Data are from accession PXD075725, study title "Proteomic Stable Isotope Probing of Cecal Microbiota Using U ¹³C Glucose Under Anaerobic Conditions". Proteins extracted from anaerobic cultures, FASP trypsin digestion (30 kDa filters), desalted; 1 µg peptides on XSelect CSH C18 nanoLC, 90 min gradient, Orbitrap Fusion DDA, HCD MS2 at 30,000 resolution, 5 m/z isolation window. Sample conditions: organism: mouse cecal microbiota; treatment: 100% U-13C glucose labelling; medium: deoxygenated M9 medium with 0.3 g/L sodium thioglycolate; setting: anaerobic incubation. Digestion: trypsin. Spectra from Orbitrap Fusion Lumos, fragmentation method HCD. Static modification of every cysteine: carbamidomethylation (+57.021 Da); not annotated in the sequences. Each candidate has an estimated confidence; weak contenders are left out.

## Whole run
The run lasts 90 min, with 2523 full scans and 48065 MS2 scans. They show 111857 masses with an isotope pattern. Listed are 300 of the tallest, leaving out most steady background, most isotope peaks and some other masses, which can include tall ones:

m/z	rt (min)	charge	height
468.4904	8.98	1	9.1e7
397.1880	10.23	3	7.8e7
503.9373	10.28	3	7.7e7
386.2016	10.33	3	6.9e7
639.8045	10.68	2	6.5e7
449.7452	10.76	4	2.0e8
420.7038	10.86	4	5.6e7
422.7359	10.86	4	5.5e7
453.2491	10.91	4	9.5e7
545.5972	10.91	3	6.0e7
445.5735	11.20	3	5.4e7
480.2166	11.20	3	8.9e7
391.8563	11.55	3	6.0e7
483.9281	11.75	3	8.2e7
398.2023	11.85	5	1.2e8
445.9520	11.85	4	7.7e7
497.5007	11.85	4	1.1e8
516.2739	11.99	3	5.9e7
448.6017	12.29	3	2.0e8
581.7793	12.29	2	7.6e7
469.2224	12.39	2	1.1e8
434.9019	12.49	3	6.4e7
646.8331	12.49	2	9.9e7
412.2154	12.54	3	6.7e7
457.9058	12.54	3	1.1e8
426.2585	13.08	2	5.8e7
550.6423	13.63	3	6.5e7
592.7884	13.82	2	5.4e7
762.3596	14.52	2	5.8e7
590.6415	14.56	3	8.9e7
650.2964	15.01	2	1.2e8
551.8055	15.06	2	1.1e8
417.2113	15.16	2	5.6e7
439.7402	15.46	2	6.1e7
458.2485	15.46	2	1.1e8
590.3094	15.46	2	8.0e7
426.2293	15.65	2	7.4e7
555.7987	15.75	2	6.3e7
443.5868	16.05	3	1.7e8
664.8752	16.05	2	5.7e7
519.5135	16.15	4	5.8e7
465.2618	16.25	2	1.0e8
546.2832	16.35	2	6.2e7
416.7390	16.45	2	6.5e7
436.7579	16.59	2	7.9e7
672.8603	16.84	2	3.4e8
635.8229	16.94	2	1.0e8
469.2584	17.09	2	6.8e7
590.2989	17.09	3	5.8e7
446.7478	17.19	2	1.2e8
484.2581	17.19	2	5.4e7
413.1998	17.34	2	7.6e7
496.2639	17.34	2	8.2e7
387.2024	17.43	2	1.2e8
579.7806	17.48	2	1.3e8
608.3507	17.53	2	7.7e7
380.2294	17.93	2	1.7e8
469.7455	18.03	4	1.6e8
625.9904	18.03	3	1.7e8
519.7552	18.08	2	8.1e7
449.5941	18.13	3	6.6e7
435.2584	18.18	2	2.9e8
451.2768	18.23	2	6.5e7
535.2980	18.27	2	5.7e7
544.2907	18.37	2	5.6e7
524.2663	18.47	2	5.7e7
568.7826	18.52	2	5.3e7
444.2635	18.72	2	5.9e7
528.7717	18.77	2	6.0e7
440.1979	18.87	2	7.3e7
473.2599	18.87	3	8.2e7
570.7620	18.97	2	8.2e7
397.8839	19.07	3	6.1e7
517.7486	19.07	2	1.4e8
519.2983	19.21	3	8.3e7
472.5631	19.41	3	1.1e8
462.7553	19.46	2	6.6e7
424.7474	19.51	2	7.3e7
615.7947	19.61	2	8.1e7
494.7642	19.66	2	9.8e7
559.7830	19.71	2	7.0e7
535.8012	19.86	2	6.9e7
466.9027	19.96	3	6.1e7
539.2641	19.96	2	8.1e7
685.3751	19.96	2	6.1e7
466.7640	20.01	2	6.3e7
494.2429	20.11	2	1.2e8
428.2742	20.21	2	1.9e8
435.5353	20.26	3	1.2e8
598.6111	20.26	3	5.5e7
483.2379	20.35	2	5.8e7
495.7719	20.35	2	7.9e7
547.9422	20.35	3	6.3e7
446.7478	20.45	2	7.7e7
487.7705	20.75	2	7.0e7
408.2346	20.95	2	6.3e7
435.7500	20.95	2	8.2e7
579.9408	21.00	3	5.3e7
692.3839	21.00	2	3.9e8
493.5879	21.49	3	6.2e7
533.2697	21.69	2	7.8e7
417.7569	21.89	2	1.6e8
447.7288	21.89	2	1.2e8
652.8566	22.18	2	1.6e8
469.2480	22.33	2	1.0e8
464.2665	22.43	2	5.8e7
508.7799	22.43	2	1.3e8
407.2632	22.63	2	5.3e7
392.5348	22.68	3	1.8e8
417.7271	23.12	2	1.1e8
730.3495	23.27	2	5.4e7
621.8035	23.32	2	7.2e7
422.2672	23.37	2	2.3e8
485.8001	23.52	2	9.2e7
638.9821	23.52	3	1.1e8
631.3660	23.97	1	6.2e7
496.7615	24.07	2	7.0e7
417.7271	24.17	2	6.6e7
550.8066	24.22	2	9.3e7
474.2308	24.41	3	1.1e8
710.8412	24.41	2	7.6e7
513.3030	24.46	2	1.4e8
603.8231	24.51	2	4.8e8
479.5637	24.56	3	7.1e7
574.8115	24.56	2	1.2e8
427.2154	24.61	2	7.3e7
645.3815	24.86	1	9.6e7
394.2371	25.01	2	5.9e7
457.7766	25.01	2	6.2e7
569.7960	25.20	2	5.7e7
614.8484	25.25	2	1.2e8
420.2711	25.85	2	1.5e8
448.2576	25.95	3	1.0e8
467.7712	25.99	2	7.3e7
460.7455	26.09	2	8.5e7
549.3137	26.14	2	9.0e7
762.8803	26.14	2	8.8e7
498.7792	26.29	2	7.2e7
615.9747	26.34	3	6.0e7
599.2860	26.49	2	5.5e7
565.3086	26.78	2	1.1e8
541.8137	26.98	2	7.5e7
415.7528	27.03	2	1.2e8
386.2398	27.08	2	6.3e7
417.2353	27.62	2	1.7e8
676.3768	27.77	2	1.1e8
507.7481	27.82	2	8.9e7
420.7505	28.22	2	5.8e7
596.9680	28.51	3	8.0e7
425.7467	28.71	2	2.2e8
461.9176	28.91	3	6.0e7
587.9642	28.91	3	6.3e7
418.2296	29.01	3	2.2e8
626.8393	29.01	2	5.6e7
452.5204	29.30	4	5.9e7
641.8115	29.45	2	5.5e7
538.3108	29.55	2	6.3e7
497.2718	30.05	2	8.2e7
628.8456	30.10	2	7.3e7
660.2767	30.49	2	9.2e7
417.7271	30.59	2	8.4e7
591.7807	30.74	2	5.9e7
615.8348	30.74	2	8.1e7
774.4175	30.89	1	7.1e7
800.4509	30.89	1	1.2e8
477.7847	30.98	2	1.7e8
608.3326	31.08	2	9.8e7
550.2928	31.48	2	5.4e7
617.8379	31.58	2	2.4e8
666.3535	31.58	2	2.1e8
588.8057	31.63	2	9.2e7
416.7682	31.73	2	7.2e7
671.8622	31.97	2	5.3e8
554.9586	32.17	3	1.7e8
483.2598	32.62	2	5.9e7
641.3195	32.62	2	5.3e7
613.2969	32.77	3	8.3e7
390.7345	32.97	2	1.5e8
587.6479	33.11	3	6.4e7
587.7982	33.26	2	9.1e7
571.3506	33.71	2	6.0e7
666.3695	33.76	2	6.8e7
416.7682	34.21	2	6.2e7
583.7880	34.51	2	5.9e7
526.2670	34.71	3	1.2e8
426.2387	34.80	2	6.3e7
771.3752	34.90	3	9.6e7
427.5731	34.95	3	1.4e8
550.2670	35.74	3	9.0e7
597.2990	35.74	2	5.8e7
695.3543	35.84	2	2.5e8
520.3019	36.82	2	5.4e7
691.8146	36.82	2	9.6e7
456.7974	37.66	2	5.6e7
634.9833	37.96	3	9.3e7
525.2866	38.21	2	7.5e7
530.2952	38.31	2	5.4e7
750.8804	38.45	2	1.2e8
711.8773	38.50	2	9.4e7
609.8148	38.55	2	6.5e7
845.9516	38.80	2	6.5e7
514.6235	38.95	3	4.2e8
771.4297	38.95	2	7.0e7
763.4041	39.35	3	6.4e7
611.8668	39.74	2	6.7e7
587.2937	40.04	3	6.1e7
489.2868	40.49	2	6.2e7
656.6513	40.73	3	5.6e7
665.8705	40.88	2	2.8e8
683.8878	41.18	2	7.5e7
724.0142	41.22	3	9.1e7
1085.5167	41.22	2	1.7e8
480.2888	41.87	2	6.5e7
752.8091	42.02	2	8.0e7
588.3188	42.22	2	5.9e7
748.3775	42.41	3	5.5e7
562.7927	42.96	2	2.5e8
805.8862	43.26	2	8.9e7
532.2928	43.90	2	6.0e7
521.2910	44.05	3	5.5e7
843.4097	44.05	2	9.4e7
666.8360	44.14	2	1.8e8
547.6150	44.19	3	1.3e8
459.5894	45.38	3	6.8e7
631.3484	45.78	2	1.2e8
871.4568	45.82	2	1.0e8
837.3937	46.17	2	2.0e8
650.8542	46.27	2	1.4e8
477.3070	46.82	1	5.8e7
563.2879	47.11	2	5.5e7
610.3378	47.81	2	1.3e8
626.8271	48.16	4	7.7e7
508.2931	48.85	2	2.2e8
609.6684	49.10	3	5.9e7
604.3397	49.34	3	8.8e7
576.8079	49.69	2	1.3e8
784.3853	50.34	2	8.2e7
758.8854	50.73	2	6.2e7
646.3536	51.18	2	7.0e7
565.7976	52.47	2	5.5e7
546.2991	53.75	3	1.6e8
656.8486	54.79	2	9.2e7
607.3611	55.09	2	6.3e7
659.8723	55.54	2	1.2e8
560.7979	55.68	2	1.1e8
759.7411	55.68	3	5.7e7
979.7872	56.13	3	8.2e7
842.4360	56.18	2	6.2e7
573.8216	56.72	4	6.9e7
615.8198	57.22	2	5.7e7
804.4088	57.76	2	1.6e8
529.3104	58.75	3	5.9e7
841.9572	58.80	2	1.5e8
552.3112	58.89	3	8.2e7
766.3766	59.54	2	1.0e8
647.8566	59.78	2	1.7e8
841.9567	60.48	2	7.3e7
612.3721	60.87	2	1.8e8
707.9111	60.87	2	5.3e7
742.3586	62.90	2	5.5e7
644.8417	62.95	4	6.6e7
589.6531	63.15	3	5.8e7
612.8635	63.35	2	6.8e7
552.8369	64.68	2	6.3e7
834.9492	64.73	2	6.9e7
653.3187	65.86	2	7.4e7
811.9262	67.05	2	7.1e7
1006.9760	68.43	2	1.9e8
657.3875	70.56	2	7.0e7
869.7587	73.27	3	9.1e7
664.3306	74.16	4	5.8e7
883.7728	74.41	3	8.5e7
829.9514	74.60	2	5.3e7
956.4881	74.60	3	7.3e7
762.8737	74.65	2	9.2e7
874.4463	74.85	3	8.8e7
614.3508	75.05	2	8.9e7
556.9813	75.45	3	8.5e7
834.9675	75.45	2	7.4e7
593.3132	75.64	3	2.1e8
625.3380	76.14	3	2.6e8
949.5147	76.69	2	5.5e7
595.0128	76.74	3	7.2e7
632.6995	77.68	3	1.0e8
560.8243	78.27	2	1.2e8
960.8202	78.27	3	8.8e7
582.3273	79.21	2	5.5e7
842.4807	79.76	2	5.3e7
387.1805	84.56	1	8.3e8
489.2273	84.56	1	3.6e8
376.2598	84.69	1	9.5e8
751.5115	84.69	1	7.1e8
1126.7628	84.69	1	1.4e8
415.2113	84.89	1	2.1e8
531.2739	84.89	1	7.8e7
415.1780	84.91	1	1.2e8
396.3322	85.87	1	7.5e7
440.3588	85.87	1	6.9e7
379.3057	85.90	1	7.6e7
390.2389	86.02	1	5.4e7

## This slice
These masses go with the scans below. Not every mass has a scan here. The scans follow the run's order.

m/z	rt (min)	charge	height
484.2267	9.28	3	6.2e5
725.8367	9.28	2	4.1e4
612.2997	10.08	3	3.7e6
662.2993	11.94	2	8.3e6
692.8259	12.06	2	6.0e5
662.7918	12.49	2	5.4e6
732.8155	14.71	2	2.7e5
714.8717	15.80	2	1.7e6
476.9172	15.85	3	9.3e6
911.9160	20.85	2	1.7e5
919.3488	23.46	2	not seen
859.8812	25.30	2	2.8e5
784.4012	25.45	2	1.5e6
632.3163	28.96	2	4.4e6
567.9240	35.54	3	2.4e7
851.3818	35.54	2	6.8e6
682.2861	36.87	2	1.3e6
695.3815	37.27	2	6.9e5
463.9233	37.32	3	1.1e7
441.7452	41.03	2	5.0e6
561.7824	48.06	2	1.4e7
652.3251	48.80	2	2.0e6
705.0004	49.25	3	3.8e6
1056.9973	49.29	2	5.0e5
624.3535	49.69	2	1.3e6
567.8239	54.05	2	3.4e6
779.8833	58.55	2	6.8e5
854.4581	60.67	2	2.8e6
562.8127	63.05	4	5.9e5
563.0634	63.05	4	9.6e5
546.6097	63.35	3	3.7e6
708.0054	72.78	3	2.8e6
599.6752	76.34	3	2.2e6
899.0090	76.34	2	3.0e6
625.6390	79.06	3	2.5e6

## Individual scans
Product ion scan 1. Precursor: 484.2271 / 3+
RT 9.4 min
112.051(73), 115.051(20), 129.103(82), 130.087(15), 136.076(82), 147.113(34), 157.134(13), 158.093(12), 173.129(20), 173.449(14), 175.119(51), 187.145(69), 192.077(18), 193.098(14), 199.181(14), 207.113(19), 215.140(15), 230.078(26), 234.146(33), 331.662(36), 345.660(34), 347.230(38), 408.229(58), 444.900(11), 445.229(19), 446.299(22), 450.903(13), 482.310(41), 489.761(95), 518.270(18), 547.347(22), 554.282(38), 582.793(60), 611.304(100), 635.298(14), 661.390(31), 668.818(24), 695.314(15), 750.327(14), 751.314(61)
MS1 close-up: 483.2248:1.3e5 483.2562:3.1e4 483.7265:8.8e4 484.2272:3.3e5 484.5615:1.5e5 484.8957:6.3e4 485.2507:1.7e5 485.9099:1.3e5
Call: GGDGGEYGATTGRPR
ID confidence: 99%
Ion assignments: 115.051 b2 | 136.076 Y immonium | 158.093 y1-NH3 | 175.119 y1 | 230.078 b3 | 408.229 y8^2 | 489.761 y9^2 | 554.282 y10^2 | 582.793 y11^2 | 611.304 y12^2 | 668.818 y13^2

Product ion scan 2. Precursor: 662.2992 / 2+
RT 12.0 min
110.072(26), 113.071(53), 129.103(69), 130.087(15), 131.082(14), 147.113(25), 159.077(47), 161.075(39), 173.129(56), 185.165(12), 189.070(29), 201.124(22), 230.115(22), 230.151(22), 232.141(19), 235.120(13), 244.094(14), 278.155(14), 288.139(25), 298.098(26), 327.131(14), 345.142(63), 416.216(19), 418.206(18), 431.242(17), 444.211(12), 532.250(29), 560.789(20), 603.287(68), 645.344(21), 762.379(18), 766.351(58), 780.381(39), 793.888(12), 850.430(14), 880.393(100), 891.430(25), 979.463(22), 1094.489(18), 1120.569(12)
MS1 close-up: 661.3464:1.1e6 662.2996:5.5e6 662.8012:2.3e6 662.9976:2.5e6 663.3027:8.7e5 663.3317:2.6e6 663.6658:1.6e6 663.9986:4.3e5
Call: TGADVNYANGEGR
ID confidence: 99%
Ion assignments: 131.082 a2 | 159.077 b2 | 230.115 b3 | 232.141 y2 | 244.094 int(GAD) | 327.131 b4-H2O | 345.142 b4 | 416.216 a5 | 418.206 y4 | 444.211 b5 | 532.250 y5 | 603.287 y6 | 766.351 y7 | 880.393 y8 | 979.463 y9 | 1094.489 y10

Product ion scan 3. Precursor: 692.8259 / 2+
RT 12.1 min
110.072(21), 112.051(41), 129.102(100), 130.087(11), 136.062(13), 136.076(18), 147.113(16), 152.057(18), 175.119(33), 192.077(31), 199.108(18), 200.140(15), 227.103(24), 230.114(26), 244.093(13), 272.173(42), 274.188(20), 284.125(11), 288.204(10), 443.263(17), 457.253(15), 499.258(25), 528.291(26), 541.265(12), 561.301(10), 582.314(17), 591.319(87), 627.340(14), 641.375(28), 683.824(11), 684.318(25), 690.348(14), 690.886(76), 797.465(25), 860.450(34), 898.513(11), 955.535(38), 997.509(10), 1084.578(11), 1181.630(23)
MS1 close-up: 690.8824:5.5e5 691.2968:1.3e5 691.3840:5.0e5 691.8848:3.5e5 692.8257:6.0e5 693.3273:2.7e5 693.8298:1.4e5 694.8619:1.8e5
Call: NSADHGLESAEVR
ID confidence: 99%
Ion assignments: 110.072 H immonium | 175.119 y1 | 274.188 y2 | 499.258 y9^2 | 561.301 y5 | 683.824 p-H2O^2 | 684.318 p-NH3^2 | 690.348 y6 | 860.450 y8 | 997.509 y9

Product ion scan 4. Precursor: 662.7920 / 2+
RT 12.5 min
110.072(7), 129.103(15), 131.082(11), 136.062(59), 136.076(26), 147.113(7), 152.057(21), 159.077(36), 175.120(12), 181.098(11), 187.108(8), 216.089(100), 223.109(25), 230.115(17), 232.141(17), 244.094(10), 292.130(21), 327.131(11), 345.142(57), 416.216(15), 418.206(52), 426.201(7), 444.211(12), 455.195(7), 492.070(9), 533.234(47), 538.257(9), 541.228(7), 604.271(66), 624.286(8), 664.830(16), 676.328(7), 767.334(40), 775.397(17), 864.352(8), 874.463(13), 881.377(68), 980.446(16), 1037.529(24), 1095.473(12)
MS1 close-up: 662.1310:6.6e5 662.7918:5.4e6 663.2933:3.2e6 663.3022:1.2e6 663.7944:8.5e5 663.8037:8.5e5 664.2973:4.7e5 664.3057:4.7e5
Against scan 2, the neutral mass is about 0.99 Da heavier. Shared peaks include scan 2's b2, b3, b4, b5, y2 and y4. Shifted by that mass: that scan's y5 to 533.234, y6 to 604.271, y7 to 767.334, y8 to 881.377, y9 to 980.446.
Call: TGADVNYAN[Deamidated]GEGR
ID confidence: 99%
Ion assignments: 131.082 a2 | 136.076 Y immonium | 159.077 b2 | 175.120 y1 | 230.115 b3 | 232.141 y2 | 244.094 int(GAD) | 327.131 b4-H2O | 345.142 b4 | 416.216 a5 | 418.206 y4 | 426.201 b5-H2O | 444.211 b5 | 533.234 y5 | 541.228 b6-NH3 | 604.271 y6 | 767.334 y7 | 864.352 y8-NH3 | 881.377 y8 | 980.446 y9 | 1095.473 y10

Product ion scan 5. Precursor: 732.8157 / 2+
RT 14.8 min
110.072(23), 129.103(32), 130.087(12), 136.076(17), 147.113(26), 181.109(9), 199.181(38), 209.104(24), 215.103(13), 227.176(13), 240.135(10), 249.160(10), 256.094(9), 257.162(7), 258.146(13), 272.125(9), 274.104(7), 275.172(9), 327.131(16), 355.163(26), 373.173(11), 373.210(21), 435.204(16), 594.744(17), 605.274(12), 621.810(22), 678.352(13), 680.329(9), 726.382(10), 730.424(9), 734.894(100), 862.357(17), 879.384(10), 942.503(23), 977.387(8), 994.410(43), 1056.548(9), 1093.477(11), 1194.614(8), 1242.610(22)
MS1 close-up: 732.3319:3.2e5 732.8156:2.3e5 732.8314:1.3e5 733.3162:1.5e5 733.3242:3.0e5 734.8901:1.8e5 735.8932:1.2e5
Call: IYPNDPCPCGSGK
ID confidence: 90%
Ion assignments: 129.103 y1-H2O | 130.087 y1-NH3 | 136.076 Y immonium | 147.113 y1 | 249.160 a2 | 594.744 y11^2 | 605.274 y6 | 862.357 y8 | 977.387 y9

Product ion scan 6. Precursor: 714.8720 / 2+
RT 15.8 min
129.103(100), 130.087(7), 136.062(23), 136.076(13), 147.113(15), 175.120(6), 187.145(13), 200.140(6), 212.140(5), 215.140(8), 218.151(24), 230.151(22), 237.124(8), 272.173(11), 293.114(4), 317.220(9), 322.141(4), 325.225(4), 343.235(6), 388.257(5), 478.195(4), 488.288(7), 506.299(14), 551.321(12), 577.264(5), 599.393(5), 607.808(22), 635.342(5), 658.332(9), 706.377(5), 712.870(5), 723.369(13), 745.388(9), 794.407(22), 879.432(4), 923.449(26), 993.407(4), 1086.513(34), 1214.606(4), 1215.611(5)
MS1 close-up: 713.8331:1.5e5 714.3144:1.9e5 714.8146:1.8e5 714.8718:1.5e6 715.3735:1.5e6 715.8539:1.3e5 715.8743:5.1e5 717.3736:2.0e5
Call: LTKYEAGDYAVAK
ID confidence: 99%
Ion assignments: 129.103 y1-H2O | 130.087 y1-NH3 | 136.076 Y immonium | 147.113 y1 | 187.145 a2 | 200.140 y2-H2O | 212.140 int(TK-H2O) | 215.140 b2 | 218.151 y2 | 230.151 int(TK) | 293.114 int(YE) | 317.220 y3 | 325.225 b3-H2O | 343.235 b3 | 388.257 y4 | 488.288 b4-H2O | 506.299 b4 | 551.321 y5 | 607.808 y11^2 | 635.342 b5 | 658.332 y12^2 | 706.377 b6 | 723.369 y7 | 745.388 b7-H2O | 794.407 y8 | 923.449 y9 | 1086.513 y10 | 1214.606 y11 | 1215.611 y11+i

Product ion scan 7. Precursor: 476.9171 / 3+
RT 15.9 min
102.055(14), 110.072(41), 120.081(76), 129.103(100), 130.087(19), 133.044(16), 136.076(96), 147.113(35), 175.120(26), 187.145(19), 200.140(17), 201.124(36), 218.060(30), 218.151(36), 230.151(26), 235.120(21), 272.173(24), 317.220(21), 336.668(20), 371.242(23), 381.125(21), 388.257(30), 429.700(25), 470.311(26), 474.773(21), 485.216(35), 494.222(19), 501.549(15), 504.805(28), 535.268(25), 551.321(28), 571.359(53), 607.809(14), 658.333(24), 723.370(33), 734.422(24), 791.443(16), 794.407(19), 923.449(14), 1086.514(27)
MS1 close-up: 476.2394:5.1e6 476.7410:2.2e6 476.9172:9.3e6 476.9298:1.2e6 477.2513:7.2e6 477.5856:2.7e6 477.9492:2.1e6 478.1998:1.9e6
The same neutral mass as scan 6, at another charge and at about the same time. Recurring here: scan 6's y4, y5, y7, y8, y9, y10, y11^2 and y12^2.
Call: LTKYEAGDYAVAK
ID confidence: 99%
Ion assignments: 102.055 E immonium | 129.103 y1-H2O | 130.087 y1-NH3 | 136.076 Y immonium | 147.113 y1 | 187.145 a2 | 200.140 y2-H2O | 201.124 y2-NH3 | 218.151 y2 | 317.220 y3 | 388.257 y4 | 551.321 y5 | 607.809 y11^2 | 658.333 y12^2 | 723.370 y7 | 794.407 y8 | 923.449 y9 | 1086.514 y10

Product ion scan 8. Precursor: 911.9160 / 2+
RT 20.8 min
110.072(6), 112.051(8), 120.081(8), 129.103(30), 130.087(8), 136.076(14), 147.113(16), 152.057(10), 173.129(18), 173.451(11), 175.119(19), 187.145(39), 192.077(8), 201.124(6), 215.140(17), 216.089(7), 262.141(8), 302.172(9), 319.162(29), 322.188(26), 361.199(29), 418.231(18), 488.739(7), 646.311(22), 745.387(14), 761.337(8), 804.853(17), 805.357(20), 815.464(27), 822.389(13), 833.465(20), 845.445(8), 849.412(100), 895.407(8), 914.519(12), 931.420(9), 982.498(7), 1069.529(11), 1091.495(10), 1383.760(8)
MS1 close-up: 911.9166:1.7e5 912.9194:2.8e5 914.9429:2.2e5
Call: TISYCESHDQALVGDK
ID confidence: 99%
Ion assignments: 110.072 H immonium | 129.103 y1-H2O | 130.087 y1-NH3 | 136.076 Y immonium | 147.113 y1 | 187.145 a2 | 215.140 b2 | 262.141 y2 | 302.172 b3 | 319.162 y3 | 418.231 y4 | 761.337 y13^2 | 804.853 y14^2 | 805.357 y14^2+i | 845.445 y8 | 982.498 y9 | 1069.529 y10

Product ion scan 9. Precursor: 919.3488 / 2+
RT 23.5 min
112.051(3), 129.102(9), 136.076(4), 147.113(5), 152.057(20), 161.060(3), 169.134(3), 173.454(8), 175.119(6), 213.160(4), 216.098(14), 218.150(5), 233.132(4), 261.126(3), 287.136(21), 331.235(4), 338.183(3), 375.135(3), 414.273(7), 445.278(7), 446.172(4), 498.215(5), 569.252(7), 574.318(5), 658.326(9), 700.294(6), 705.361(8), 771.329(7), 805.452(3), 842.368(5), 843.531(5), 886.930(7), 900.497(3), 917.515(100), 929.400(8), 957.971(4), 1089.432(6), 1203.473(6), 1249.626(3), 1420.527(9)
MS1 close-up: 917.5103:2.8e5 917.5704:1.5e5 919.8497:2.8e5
Call: TNAMGCNCSAAMACYR
ID confidence: 99%
Ion assignments: 136.076 Y immonium | 175.119 y1 | 216.098 b2 | 287.136 b3 | 338.183 y2 | 498.215 y3 | 569.252 y4 | 700.294 y5 | 771.329 y6 | 842.368 y7 | 929.400 y8 | 1089.432 y9 | 1203.473 y10 | 1420.527 y12

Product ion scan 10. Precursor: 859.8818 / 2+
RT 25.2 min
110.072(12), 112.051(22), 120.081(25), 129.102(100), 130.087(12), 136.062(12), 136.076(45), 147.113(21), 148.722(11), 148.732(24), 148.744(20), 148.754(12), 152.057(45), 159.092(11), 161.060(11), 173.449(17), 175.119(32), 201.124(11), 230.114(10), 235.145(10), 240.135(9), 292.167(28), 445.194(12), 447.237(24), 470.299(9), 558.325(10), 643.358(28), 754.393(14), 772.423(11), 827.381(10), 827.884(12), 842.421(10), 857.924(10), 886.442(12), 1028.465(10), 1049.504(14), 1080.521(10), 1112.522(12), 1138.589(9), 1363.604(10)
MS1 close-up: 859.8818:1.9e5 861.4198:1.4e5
Call: YKM[Oxidation]DDYDQPVGGWK as its M+1 isotope
ID confidence: 90%
Ion assignments: 129.102 y1-H2O | 130.087 y1-NH3 | 136.076 Y immonium | 147.113 y1 | 159.092 W immonium | 292.167 b2 | 447.237 y4 | 643.358 y6 | 754.393 y7-NH3 | 827.381 p-CH4SO^2 | 827.884 p-CH4SO^2+i | 886.442 y8 | 1049.504 y9

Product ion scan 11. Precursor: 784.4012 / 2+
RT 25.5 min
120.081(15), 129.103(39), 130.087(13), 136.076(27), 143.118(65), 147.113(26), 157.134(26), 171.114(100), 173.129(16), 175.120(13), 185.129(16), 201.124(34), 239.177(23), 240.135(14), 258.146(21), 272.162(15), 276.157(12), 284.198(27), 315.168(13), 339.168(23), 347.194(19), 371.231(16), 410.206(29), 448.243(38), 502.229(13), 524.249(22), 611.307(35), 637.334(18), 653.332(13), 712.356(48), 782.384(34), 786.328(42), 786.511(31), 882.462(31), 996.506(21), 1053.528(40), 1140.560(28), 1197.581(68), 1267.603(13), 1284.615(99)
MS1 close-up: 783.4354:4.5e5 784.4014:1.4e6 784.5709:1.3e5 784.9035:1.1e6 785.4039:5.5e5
Call: VAISGSGNVATYTAEK
ID confidence: 99%
Ion assignments: 129.103 y1-H2O | 130.087 y1-NH3 | 136.076 Y immonium | 143.118 a2 | 147.113 y1 | 157.134 int(AI-CO) | 171.114 b2 | 173.129 int(IS-CO) | 185.129 int(AI) | 201.124 int(IS) | 258.146 y2-H2O | 272.162 int(AIS) | 276.157 y2 | 284.198 b3 | 347.194 y3 | 371.231 b4 | 448.243 y4 | 611.307 y5 | 712.356 y6 | 882.462 y8 | 996.506 y9 | 1053.528 y10 | 1140.560 y11 | 1197.581 y12 | 1284.615 y13

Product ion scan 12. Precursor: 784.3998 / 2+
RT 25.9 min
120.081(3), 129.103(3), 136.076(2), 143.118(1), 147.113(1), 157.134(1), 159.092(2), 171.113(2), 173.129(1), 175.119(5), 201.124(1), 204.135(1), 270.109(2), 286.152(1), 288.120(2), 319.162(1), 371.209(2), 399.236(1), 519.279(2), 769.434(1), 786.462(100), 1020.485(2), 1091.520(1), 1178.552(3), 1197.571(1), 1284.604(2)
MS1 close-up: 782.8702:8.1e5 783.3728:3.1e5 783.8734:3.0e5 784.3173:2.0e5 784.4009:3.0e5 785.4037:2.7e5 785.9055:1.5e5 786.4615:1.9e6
The same precursor as scan 11 and at about the same time. The peaks in common include that scan's b2, y1, y12 and y13.
Call: VAISGSGNVATYTAEK
ID confidence: 90%
Ion assignments: 129.103 y1-H2O | 136.076 Y immonium | 143.118 a2 | 147.113 y1 | 171.113 b2 | 1197.571 y12 | 1284.604 y13

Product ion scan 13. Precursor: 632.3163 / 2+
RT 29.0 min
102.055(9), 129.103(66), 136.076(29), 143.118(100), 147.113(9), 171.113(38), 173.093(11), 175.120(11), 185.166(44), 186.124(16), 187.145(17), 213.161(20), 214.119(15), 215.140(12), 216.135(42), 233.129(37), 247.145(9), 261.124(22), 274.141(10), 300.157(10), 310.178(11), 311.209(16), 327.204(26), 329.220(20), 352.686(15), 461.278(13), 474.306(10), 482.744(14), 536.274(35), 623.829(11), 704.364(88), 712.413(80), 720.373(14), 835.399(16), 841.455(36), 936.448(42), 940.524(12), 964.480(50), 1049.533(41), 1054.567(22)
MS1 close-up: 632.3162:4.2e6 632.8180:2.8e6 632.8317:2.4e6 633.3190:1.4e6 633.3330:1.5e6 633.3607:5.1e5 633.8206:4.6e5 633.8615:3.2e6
Call: GIEPYPAPEYK
ID confidence: 99%
Ion assignments: 102.055 E immonium | 129.103 y1-H2O | 136.076 Y immonium | 143.118 a2 | 147.113 y1 | 171.113 b2 | 233.129 int(PY-CO) | 261.124 int(PY) | 300.157 b3 | 310.178 y2 | 352.686 y6^2 | 482.744 y8^2 | 536.274 y4 | 704.364 y6 | 936.448 b9-H2O | 964.480 y8
Looks chimeric with: SKLTDMDLSVR/2 at m/z 632.83, with 175.120 y1 | 216.135 b2 | 329.220 b3 | 474.306 y4 | 720.373 y6 | 835.399 y7 | 1049.533 y9

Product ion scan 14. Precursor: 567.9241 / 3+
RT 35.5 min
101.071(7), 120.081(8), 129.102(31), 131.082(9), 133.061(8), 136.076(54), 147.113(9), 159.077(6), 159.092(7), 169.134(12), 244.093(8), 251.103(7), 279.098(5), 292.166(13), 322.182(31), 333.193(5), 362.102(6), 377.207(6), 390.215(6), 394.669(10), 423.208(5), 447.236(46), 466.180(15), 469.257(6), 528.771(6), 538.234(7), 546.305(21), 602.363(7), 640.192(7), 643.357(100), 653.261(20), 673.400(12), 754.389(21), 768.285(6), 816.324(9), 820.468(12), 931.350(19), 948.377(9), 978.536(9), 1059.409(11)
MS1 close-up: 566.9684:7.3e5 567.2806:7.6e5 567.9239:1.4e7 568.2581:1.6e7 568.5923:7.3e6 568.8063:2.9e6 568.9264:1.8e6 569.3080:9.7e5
Call: YKMDDYDQPVGGWK
ID confidence: 99%
Ion assignments: 101.071 Q immonium | 129.102 y1-H2O | 136.076 Y immonium | 147.113 y1 | 159.092 W immonium | 244.093 int(DQ) | 251.103 int(DY-CO) | 279.098 int(DY) | 292.166 b2 | 322.182 y6^2 | 333.193 y2 | 362.102 int(MDD) | 390.215 y3 | 423.208 b3 | 447.236 y4 | 466.180 b7^2 | 538.234 b4 | 546.305 y5 | 643.357 y6 | 653.261 b5 | 754.389 y7-NH3 | 816.324 b6 | 931.350 b7 | 1059.409 b8

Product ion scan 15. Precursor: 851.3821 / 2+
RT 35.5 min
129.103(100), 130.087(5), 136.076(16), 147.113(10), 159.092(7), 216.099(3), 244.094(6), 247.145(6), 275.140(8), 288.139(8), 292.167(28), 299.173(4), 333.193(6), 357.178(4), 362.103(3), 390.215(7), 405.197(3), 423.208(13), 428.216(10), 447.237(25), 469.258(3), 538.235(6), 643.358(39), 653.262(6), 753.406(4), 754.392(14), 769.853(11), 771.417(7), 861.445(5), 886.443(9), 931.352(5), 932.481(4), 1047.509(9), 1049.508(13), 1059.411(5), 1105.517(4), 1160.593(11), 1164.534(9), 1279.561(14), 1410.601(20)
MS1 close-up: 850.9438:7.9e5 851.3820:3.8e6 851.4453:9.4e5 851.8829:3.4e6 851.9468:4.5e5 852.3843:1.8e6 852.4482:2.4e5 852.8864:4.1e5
The same neutral mass as scan 14, in a different charge state and at about the same time. Shared peaks include scan 14's b5, b7, b8, y1, y2, y3, y4 and y6.
Call: YKMDDYDQPVGGWK
ID confidence: 99%
Ion assignments: 129.103 y1-H2O | 130.087 y1-NH3 | 136.076 Y immonium | 147.113 y1 | 159.092 W immonium | 216.099 int(DQ-CO) | 244.094 int(DQ) | 275.140 b2-NH3 | 292.167 b2 | 333.193 y2 | 362.103 int(MDD) | 390.215 y3 | 405.197 b3-H2O | 423.208 b3 | 447.237 y4 | 538.235 b4 | 643.358 y6 | 653.262 b5 | 754.392 y7-NH3 | 769.853 y13^2 | 771.417 y7 | 886.443 y8 | 931.352 b7 | 1049.508 y9 | 1059.411 b8 | 1164.534 y10 | 1279.561 y11 | 1410.601 y12

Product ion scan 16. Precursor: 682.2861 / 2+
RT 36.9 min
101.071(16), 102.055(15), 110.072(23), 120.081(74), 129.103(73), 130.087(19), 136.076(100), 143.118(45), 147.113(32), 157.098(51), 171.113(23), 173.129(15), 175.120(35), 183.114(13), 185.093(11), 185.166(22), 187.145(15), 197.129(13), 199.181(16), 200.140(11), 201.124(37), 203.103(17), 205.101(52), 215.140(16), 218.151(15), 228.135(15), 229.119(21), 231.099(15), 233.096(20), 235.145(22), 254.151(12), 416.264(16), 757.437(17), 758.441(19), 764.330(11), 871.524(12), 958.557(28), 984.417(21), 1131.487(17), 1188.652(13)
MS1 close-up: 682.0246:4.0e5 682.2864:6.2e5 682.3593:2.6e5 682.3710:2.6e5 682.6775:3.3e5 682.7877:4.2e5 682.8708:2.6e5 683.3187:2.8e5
Call: TMFGYNDMADAK
ID confidence: 90%
Ion assignments: 120.081 F immonium | 129.103 y1-H2O | 130.087 y1-NH3 | 136.076 Y immonium | 147.113 y1 | 200.140 y2-H2O | 201.124 y2-NH3 | 205.101 a2 | 218.151 y2 | 233.096 b2 | 764.330 y7 | 984.417 y9 | 1131.487 y10

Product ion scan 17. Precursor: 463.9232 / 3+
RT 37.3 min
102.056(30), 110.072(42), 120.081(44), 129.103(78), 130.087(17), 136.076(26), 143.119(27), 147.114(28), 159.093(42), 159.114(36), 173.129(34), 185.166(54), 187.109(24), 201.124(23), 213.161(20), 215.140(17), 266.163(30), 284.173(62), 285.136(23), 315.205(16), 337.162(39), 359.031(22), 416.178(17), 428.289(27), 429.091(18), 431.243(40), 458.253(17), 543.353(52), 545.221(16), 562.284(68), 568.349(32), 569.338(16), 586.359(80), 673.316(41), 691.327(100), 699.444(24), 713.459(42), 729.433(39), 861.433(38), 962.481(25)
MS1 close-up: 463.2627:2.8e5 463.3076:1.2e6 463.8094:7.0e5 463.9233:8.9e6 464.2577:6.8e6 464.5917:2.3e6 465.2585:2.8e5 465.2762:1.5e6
Call: KSVLTGLEMFHK
ID confidence: 99%
Ion assignments: 102.056 E immonium | 110.072 H immonium | 120.081 F immonium | 129.103 y1-H2O | 130.087 y1-NH3 | 147.114 y1 | 159.114 int(SV-CO) | 185.166 int(VL-CO) | 187.109 int(SV) | 213.161 int(VL) | 215.140 int(LT) | 266.163 y2-H2O | 284.173 y2 | 285.136 int(FH) | 315.205 b3 | 337.162 y5-H2O^2 | 416.178 int(MFH) | 428.289 b4 | 431.243 y3 | 458.253 p-NH3^3 | 545.221 int(EMFH) | 562.284 y4 | 568.349 b6-H2O | 569.338 b6-NH3 | 586.359 b6 | 673.316 y5-H2O | 691.327 y5 | 699.444 b7 | 861.433 y7 | 962.481 y8

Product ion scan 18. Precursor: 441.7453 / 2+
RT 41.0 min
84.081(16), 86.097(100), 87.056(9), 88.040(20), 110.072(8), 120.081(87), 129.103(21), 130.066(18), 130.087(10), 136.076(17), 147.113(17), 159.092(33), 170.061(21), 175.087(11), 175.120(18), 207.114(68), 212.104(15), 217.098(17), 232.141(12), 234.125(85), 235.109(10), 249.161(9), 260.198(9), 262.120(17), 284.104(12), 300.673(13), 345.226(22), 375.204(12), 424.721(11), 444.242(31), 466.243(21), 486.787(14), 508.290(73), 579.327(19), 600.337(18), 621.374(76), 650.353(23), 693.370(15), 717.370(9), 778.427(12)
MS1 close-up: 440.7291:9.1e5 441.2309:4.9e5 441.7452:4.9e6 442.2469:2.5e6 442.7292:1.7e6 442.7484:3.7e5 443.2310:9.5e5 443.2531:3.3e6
Call: NFLYLGR
ID confidence: 90%
Lower-ranked matches: NFIYLGR, probability 10%
I/L variants: identical fragment masses.
Ion assignments under the best match: 86.097 L/I immonium | 87.056 a1 | 120.081 F immonium | 136.076 Y immonium | 175.120 y1 | 232.141 y2 | 234.125 a2 | 262.120 b2 | 345.226 y3 | 375.204 b3 | 508.290 y4 | 621.374 y5

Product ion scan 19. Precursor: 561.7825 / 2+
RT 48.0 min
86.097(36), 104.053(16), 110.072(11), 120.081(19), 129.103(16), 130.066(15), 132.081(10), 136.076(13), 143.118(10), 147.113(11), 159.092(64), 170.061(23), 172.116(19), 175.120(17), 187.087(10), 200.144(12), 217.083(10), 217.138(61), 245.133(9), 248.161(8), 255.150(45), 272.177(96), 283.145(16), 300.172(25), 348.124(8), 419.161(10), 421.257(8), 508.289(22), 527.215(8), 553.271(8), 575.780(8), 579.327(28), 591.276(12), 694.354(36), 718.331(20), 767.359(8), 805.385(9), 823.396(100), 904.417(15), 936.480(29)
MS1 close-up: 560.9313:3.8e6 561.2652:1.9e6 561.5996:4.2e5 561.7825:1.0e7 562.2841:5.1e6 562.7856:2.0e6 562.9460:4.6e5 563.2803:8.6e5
Call: WLEDASFVR
ID confidence: 99%
Ion assignments: 86.097 L/I immonium | 120.081 F immonium | 159.092 W immonium | 175.120 y1 | 272.177 a2 | 300.172 b2 | 421.257 y3 | 508.289 y4 | 553.271 p-NH3^2 | 579.327 y5 | 694.354 y6 | 805.385 y7-H2O | 823.396 y7 | 936.480 y8

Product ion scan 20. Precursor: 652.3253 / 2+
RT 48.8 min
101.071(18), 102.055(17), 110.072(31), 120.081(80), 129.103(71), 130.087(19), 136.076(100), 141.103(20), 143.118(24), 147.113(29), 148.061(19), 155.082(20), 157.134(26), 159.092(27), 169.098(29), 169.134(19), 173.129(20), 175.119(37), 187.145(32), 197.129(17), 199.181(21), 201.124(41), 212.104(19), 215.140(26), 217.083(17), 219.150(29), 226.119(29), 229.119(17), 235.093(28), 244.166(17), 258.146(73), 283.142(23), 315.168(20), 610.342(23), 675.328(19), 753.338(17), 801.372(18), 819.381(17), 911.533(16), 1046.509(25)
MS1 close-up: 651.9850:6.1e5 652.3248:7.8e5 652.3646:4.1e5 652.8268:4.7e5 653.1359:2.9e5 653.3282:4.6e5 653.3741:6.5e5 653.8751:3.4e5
Call: HGGFYLGSIGGPAA
ID confidence: 80%
Lower-ranked matches: anything else, probability 20%
Ion assignments: 110.072 H immonium | 120.081 F immonium | 136.076 Y immonium | 212.104 int(GGP) | 226.119 int(GPA) | 258.146 y3 | 283.142 int(GGPA) | 315.168 y4 | 675.328 b6 | 801.372 b8-H2O | 819.381 b8 | 1046.509 b11

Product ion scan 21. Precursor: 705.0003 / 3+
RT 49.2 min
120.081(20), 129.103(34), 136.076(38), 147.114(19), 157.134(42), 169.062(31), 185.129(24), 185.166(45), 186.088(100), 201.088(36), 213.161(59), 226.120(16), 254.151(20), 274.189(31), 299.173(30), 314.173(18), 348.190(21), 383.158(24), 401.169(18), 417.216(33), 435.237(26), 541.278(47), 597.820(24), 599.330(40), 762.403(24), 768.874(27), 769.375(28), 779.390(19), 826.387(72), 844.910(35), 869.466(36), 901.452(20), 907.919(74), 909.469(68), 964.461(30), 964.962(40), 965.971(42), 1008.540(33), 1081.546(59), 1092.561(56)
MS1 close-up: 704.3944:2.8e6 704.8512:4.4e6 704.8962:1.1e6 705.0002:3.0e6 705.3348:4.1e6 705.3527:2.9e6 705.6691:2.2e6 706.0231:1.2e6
Call: ANLYDGSYHPVDSSELAFK
ID confidence: 90%
Ion assignments: 120.081 F immonium | 129.103 y1-H2O | 136.076 Y immonium | 147.114 y1 | 169.062 b2-NH3 | 186.088 b2 | 299.173 b3 | 314.173 int(ELA) | 348.190 y3-NH3 | 768.874 y14^2 | 769.375 y14^2+i | 826.387 y15^2 | 907.919 y16^2 | 964.461 y17^2 | 964.962 y17^2+i | 1092.561 y10
Looks chimeric with: EAAEVFDSVLSNK/2 at m/z 704.85, with 201.088 b2 | 401.169 b4 | 762.403 y7 | 909.469 y8 | 1008.540 y9

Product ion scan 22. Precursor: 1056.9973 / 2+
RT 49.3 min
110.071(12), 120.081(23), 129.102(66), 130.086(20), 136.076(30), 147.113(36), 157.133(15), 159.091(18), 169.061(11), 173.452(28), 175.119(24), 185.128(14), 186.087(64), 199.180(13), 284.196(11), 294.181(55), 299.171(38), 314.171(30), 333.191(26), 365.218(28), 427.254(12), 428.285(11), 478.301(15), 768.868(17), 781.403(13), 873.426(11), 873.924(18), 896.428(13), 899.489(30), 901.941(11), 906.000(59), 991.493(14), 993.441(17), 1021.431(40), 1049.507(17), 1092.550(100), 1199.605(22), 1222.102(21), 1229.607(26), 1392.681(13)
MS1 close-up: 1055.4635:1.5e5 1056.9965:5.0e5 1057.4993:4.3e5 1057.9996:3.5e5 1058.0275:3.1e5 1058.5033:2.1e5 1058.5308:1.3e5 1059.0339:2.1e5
Same neutral mass as scan 21, in a different charge state and at about the same time. Recurring here: scan 21's b2, b3, y1, y10 and y14^2.
Call: ANLYDGSYHPVDSSELAFK
ID confidence: 99%
Ion assignments: 110.071 H immonium | 120.081 F immonium | 129.102 y1-H2O | 130.086 y1-NH3 | 136.076 Y immonium | 147.113 y1 | 157.133 int(LA-CO) | 169.061 b2-NH3 | 185.128 int(LA) | 186.087 b2 | 294.181 y2 | 299.171 b3 | 314.171 int(ELA) | 365.218 y3 | 478.301 y4 | 768.868 y14^2 | 781.403 y7 | 896.428 y8 | 993.441 a9 | 1021.431 b9 | 1092.550 y10 | 1229.607 y11 | 1392.681 y12

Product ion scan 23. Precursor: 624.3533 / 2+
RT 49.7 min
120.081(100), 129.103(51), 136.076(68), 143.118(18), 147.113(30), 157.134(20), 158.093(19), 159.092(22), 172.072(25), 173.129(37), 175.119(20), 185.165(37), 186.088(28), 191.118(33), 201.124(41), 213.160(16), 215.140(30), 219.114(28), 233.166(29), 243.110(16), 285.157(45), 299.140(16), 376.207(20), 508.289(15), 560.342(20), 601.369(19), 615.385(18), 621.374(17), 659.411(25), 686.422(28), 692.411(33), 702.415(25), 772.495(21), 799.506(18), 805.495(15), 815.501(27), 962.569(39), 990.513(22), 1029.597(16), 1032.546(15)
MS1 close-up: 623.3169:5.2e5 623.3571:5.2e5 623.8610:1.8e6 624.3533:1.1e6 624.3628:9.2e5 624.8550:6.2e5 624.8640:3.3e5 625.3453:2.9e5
Call: FAEQLVNLSVK
ID confidence: 99%
Ion assignments: 120.081 F immonium | 129.103 y1-H2O | 147.113 y1 | 191.118 a2 | 219.114 b2 | 560.342 y5 | 659.411 y6 | 772.495 y7 | 1029.597 y9

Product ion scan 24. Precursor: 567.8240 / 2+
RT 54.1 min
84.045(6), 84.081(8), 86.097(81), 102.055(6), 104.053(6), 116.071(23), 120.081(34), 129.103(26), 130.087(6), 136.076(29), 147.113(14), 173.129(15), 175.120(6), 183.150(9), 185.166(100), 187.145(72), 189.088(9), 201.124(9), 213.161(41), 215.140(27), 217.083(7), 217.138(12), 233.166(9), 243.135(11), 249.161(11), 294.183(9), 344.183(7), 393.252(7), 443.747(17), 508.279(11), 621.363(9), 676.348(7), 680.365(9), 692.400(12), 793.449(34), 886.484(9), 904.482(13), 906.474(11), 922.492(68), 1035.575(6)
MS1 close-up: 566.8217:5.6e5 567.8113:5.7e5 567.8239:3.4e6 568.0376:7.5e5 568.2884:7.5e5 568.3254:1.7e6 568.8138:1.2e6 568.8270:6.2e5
Call: VLETAIDVFK
ID confidence: 99%
Ion assignments: 84.045 E-H2O immonium | 84.081 K-NH3 immonium | 86.097 L/I immonium | 102.055 E immonium | 120.081 F immonium | 129.103 y1-H2O | 130.087 y1-NH3 | 147.113 y1 | 185.166 a2 | 213.161 b2 | 215.140 int(LE-CO) | 243.135 int(LE) | 294.183 y2 | 344.183 int(LET) | 393.252 y3 | 508.279 y4 | 621.363 y5 | 692.400 y6 | 793.449 y7 | 904.482 y8-H2O | 922.492 y8 | 1035.575 y9

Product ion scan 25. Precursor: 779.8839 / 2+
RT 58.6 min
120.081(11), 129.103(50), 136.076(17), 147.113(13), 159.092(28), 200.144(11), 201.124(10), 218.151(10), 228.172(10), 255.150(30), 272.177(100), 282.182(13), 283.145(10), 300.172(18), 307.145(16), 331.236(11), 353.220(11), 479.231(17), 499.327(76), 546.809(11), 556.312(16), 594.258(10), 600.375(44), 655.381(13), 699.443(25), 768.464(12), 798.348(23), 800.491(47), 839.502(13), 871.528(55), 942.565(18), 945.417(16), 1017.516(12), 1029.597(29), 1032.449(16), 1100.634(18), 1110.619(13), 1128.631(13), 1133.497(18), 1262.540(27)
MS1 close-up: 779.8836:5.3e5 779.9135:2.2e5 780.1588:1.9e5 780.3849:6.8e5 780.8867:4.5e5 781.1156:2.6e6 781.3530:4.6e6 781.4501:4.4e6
Call: NGEQISLLDWNNR
ID confidence: 60%
Lower-ranked matches: ITVNRSM[Oxidation]AQFSCK as its M+1 isotope, probability 10%; anything else, probability 30%
Different peptides fit this precursor.
Ion assignments under the best match: 159.092 W immonium | 1017.516 y8

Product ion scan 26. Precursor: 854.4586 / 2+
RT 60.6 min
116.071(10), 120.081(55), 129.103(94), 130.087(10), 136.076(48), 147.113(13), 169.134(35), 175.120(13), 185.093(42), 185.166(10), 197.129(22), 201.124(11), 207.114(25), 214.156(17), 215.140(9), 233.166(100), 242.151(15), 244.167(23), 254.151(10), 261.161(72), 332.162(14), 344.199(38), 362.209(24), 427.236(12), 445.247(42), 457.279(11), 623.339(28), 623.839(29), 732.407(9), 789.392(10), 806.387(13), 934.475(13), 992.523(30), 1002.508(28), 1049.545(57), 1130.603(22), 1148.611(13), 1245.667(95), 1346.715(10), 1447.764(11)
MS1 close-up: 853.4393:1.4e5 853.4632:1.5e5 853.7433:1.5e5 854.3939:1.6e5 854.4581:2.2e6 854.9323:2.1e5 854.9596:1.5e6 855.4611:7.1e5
Call: IFTTPVGPYFQGGVKP
ID confidence: 99%
Ion assignments: 116.071 y1 | 120.081 F immonium | 136.076 Y immonium | 169.134 int(PV-CO) | 197.129 int(PV) | 233.166 a2 | 244.167 y2 | 254.151 int(PVG) | 261.161 b2 | 344.199 b3-H2O | 362.209 b3 | 445.247 b4-H2O | 457.279 y5 | 623.339 y12^2 | 623.839 y12^2+i | 732.407 y7 | 992.523 y9 | 1049.545 y10 | 1148.611 y11 | 1245.667 y12 | 1346.715 y13 | 1447.764 y14

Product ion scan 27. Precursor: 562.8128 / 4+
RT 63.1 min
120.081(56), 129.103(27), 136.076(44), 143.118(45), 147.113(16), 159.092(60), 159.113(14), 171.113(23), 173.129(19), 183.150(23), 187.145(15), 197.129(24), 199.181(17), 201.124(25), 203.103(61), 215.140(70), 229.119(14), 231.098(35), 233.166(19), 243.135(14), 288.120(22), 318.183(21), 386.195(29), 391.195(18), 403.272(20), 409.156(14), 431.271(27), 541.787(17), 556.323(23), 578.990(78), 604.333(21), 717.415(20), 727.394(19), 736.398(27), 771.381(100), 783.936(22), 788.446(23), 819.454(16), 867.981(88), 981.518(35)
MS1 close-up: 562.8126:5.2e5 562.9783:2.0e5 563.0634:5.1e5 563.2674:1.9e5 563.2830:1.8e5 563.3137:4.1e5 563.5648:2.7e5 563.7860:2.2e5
Call: TEGIIPALESSHALAVLDQRK
ID confidence: 90%
Ion assignments: 129.103 y1-H2O | 147.113 y1 | 203.103 a2 | 231.098 b2 | 288.120 b3 | 431.271 y3 | 578.990 y16^3 | 727.394 y13^2 | 783.936 y14^2 | 819.454 y15^2 | 867.981 y16^2

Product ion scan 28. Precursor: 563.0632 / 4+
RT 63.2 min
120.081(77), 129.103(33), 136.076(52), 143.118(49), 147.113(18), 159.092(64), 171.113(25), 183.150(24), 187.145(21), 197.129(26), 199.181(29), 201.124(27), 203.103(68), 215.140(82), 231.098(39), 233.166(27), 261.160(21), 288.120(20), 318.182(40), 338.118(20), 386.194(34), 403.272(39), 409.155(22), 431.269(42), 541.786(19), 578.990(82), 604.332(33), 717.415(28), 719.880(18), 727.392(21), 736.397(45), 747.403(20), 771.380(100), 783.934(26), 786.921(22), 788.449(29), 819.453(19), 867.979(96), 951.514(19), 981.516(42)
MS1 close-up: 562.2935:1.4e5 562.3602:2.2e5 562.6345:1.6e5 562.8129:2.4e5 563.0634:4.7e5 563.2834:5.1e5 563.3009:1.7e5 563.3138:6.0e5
Call: TEGIIPALESSHALAVLDQRK as its M+1 isotope
ID confidence: 90%
Ion assignments: 129.103 y1-H2O | 147.113 y1 | 203.103 a2 | 231.098 b2 | 288.120 b3 | 431.269 y3 | 578.990 y16^3 | 727.392 y13^2 | 783.934 y14^2 | 819.453 y15^2 | 867.979 y16^2

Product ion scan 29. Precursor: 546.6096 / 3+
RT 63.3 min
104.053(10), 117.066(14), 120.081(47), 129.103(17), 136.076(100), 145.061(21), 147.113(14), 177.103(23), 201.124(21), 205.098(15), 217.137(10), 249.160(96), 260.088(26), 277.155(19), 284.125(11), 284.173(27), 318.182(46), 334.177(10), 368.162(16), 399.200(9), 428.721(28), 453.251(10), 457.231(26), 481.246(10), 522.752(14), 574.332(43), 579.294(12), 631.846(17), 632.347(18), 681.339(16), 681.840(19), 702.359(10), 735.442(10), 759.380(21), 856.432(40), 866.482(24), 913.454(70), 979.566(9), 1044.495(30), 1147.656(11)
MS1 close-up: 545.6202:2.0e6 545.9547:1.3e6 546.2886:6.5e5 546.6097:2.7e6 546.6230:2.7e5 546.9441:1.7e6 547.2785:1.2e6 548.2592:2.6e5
Call: LYGFLMGPGGFVDHK
ID confidence: 99%
Ion assignments: 104.053 M immonium | 120.081 F immonium | 129.103 y1-H2O | 136.076 Y immonium | 147.113 y1 | 177.103 int(GF-CO) | 205.098 int(GF) | 249.160 a2 | 277.155 b2 | 284.173 y2 | 318.182 int(GFL) | 334.177 b3 | 368.162 int(YGF) | 399.200 y3 | 428.721 y8^2 | 453.251 a4 | 457.231 y9^2 | 481.246 b4 | 522.752 y10^2 | 579.294 y11^2 | 681.339 y13^2 | 681.840 y13^2+i | 702.359 y6 | 759.380 y7 | 856.432 y8 | 913.454 y9 | 1044.495 y10

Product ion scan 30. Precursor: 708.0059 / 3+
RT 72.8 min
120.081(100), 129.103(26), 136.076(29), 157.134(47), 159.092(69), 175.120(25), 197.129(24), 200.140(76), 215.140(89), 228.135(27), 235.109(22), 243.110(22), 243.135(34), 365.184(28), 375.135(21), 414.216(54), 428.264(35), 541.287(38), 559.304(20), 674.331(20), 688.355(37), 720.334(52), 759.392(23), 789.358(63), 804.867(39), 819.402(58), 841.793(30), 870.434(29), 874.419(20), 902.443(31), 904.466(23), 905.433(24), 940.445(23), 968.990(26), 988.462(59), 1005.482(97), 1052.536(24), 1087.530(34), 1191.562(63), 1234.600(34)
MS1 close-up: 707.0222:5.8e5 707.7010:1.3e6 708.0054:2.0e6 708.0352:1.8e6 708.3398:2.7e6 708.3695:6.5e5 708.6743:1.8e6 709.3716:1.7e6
Call: unassigned

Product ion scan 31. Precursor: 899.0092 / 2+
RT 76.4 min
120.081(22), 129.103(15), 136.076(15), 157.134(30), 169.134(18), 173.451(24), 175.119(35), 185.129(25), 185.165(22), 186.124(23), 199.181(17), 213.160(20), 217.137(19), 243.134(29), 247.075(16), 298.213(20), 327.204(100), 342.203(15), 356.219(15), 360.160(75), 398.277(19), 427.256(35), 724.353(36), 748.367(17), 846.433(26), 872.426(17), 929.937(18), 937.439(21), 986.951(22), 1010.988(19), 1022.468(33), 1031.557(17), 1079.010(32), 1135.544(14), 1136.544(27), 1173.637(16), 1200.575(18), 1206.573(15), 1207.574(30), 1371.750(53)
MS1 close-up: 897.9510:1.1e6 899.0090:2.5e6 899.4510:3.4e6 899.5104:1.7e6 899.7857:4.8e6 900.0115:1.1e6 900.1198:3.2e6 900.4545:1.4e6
Call: VINVPTTLLGAVDAATGGK
ID confidence: 90%
Ion assignments: 129.103 y1-H2O | 185.165 a2 | 186.124 y2-H2O | 213.160 b2 | 327.204 b3 | 846.433 y10 | 1371.750 y15

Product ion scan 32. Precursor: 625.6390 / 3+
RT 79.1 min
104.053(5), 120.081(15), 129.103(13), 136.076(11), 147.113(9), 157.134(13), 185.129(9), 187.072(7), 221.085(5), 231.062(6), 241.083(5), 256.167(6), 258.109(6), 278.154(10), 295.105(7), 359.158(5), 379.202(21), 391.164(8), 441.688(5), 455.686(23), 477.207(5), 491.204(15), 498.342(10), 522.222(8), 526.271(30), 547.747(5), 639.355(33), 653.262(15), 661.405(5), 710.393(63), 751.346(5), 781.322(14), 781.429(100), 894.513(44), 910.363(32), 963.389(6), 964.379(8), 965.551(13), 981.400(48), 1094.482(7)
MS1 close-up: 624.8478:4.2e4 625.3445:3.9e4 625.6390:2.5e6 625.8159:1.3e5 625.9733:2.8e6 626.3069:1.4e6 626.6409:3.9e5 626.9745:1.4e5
Call: FEIM[Oxidation]GEEEIAFKM[Oxidation]IR
ID confidence: 60%
Lower-ranked matches: anything else, probability 40%
Ion assignments: 104.053 M immonium | 120.081 F immonium | 710.393 y5 | 781.429 y6 | 894.513 y7

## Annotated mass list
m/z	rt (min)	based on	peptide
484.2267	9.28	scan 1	GGDGGEYGATTGRPR
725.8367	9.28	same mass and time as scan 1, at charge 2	GGDGGEYGATTGRPR
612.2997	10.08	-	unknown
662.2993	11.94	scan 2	TGADVNYANGEGR
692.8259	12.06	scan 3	NSADHGLESAEVR
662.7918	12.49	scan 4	TGADVNYAN[Deamidated]GEGR
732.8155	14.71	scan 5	IYPNDPCPCGSGK
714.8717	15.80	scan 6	LTKYEAGDYAVAK
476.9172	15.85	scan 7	LTKYEAGDYAVAK
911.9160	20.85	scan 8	TISYCESHDQALVGDK
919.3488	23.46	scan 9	TNAMGCNCSAAMACYR
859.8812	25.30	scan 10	YKM[Oxidation]DDYDQPVGGWK as its M+1 isotope
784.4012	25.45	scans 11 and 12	VAISGSGNVATYTAEK
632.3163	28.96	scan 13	GIEPYPAPEYK
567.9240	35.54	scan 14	YKMDDYDQPVGGWK
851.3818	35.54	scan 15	YKMDDYDQPVGGWK
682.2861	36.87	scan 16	TMFGYNDMADAK
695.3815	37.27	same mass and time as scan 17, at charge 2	KSVLTGLEMFHK
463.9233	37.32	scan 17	KSVLTGLEMFHK
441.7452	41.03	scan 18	NFLYLGR
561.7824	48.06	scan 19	WLEDASFVR
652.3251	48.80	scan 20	HGGFYLGSIGGPAA (uncertain)
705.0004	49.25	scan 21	ANLYDGSYHPVDSSELAFK
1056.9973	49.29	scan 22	ANLYDGSYHPVDSSELAFK
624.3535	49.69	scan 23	FAEQLVNLSVK
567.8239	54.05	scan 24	VLETAIDVFK
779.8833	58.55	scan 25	NGEQISLLDWNNR (uncertain)
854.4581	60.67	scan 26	IFTTPVGPYFQGGVKP
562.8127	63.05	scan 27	TEGIIPALESSHALAVLDQRK
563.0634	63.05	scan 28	TEGIIPALESSHALAVLDQRK as its M+1 isotope
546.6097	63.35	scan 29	LYGFLMGPGGFVDHK
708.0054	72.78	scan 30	unknown
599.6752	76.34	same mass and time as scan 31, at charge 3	VINVPTTLLGAVDAATGGK
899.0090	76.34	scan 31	VINVPTTLLGAVDAATGGK
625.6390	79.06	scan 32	FEIM[Oxidation]GEEEIAFKM[Oxidation]IR (uncertain)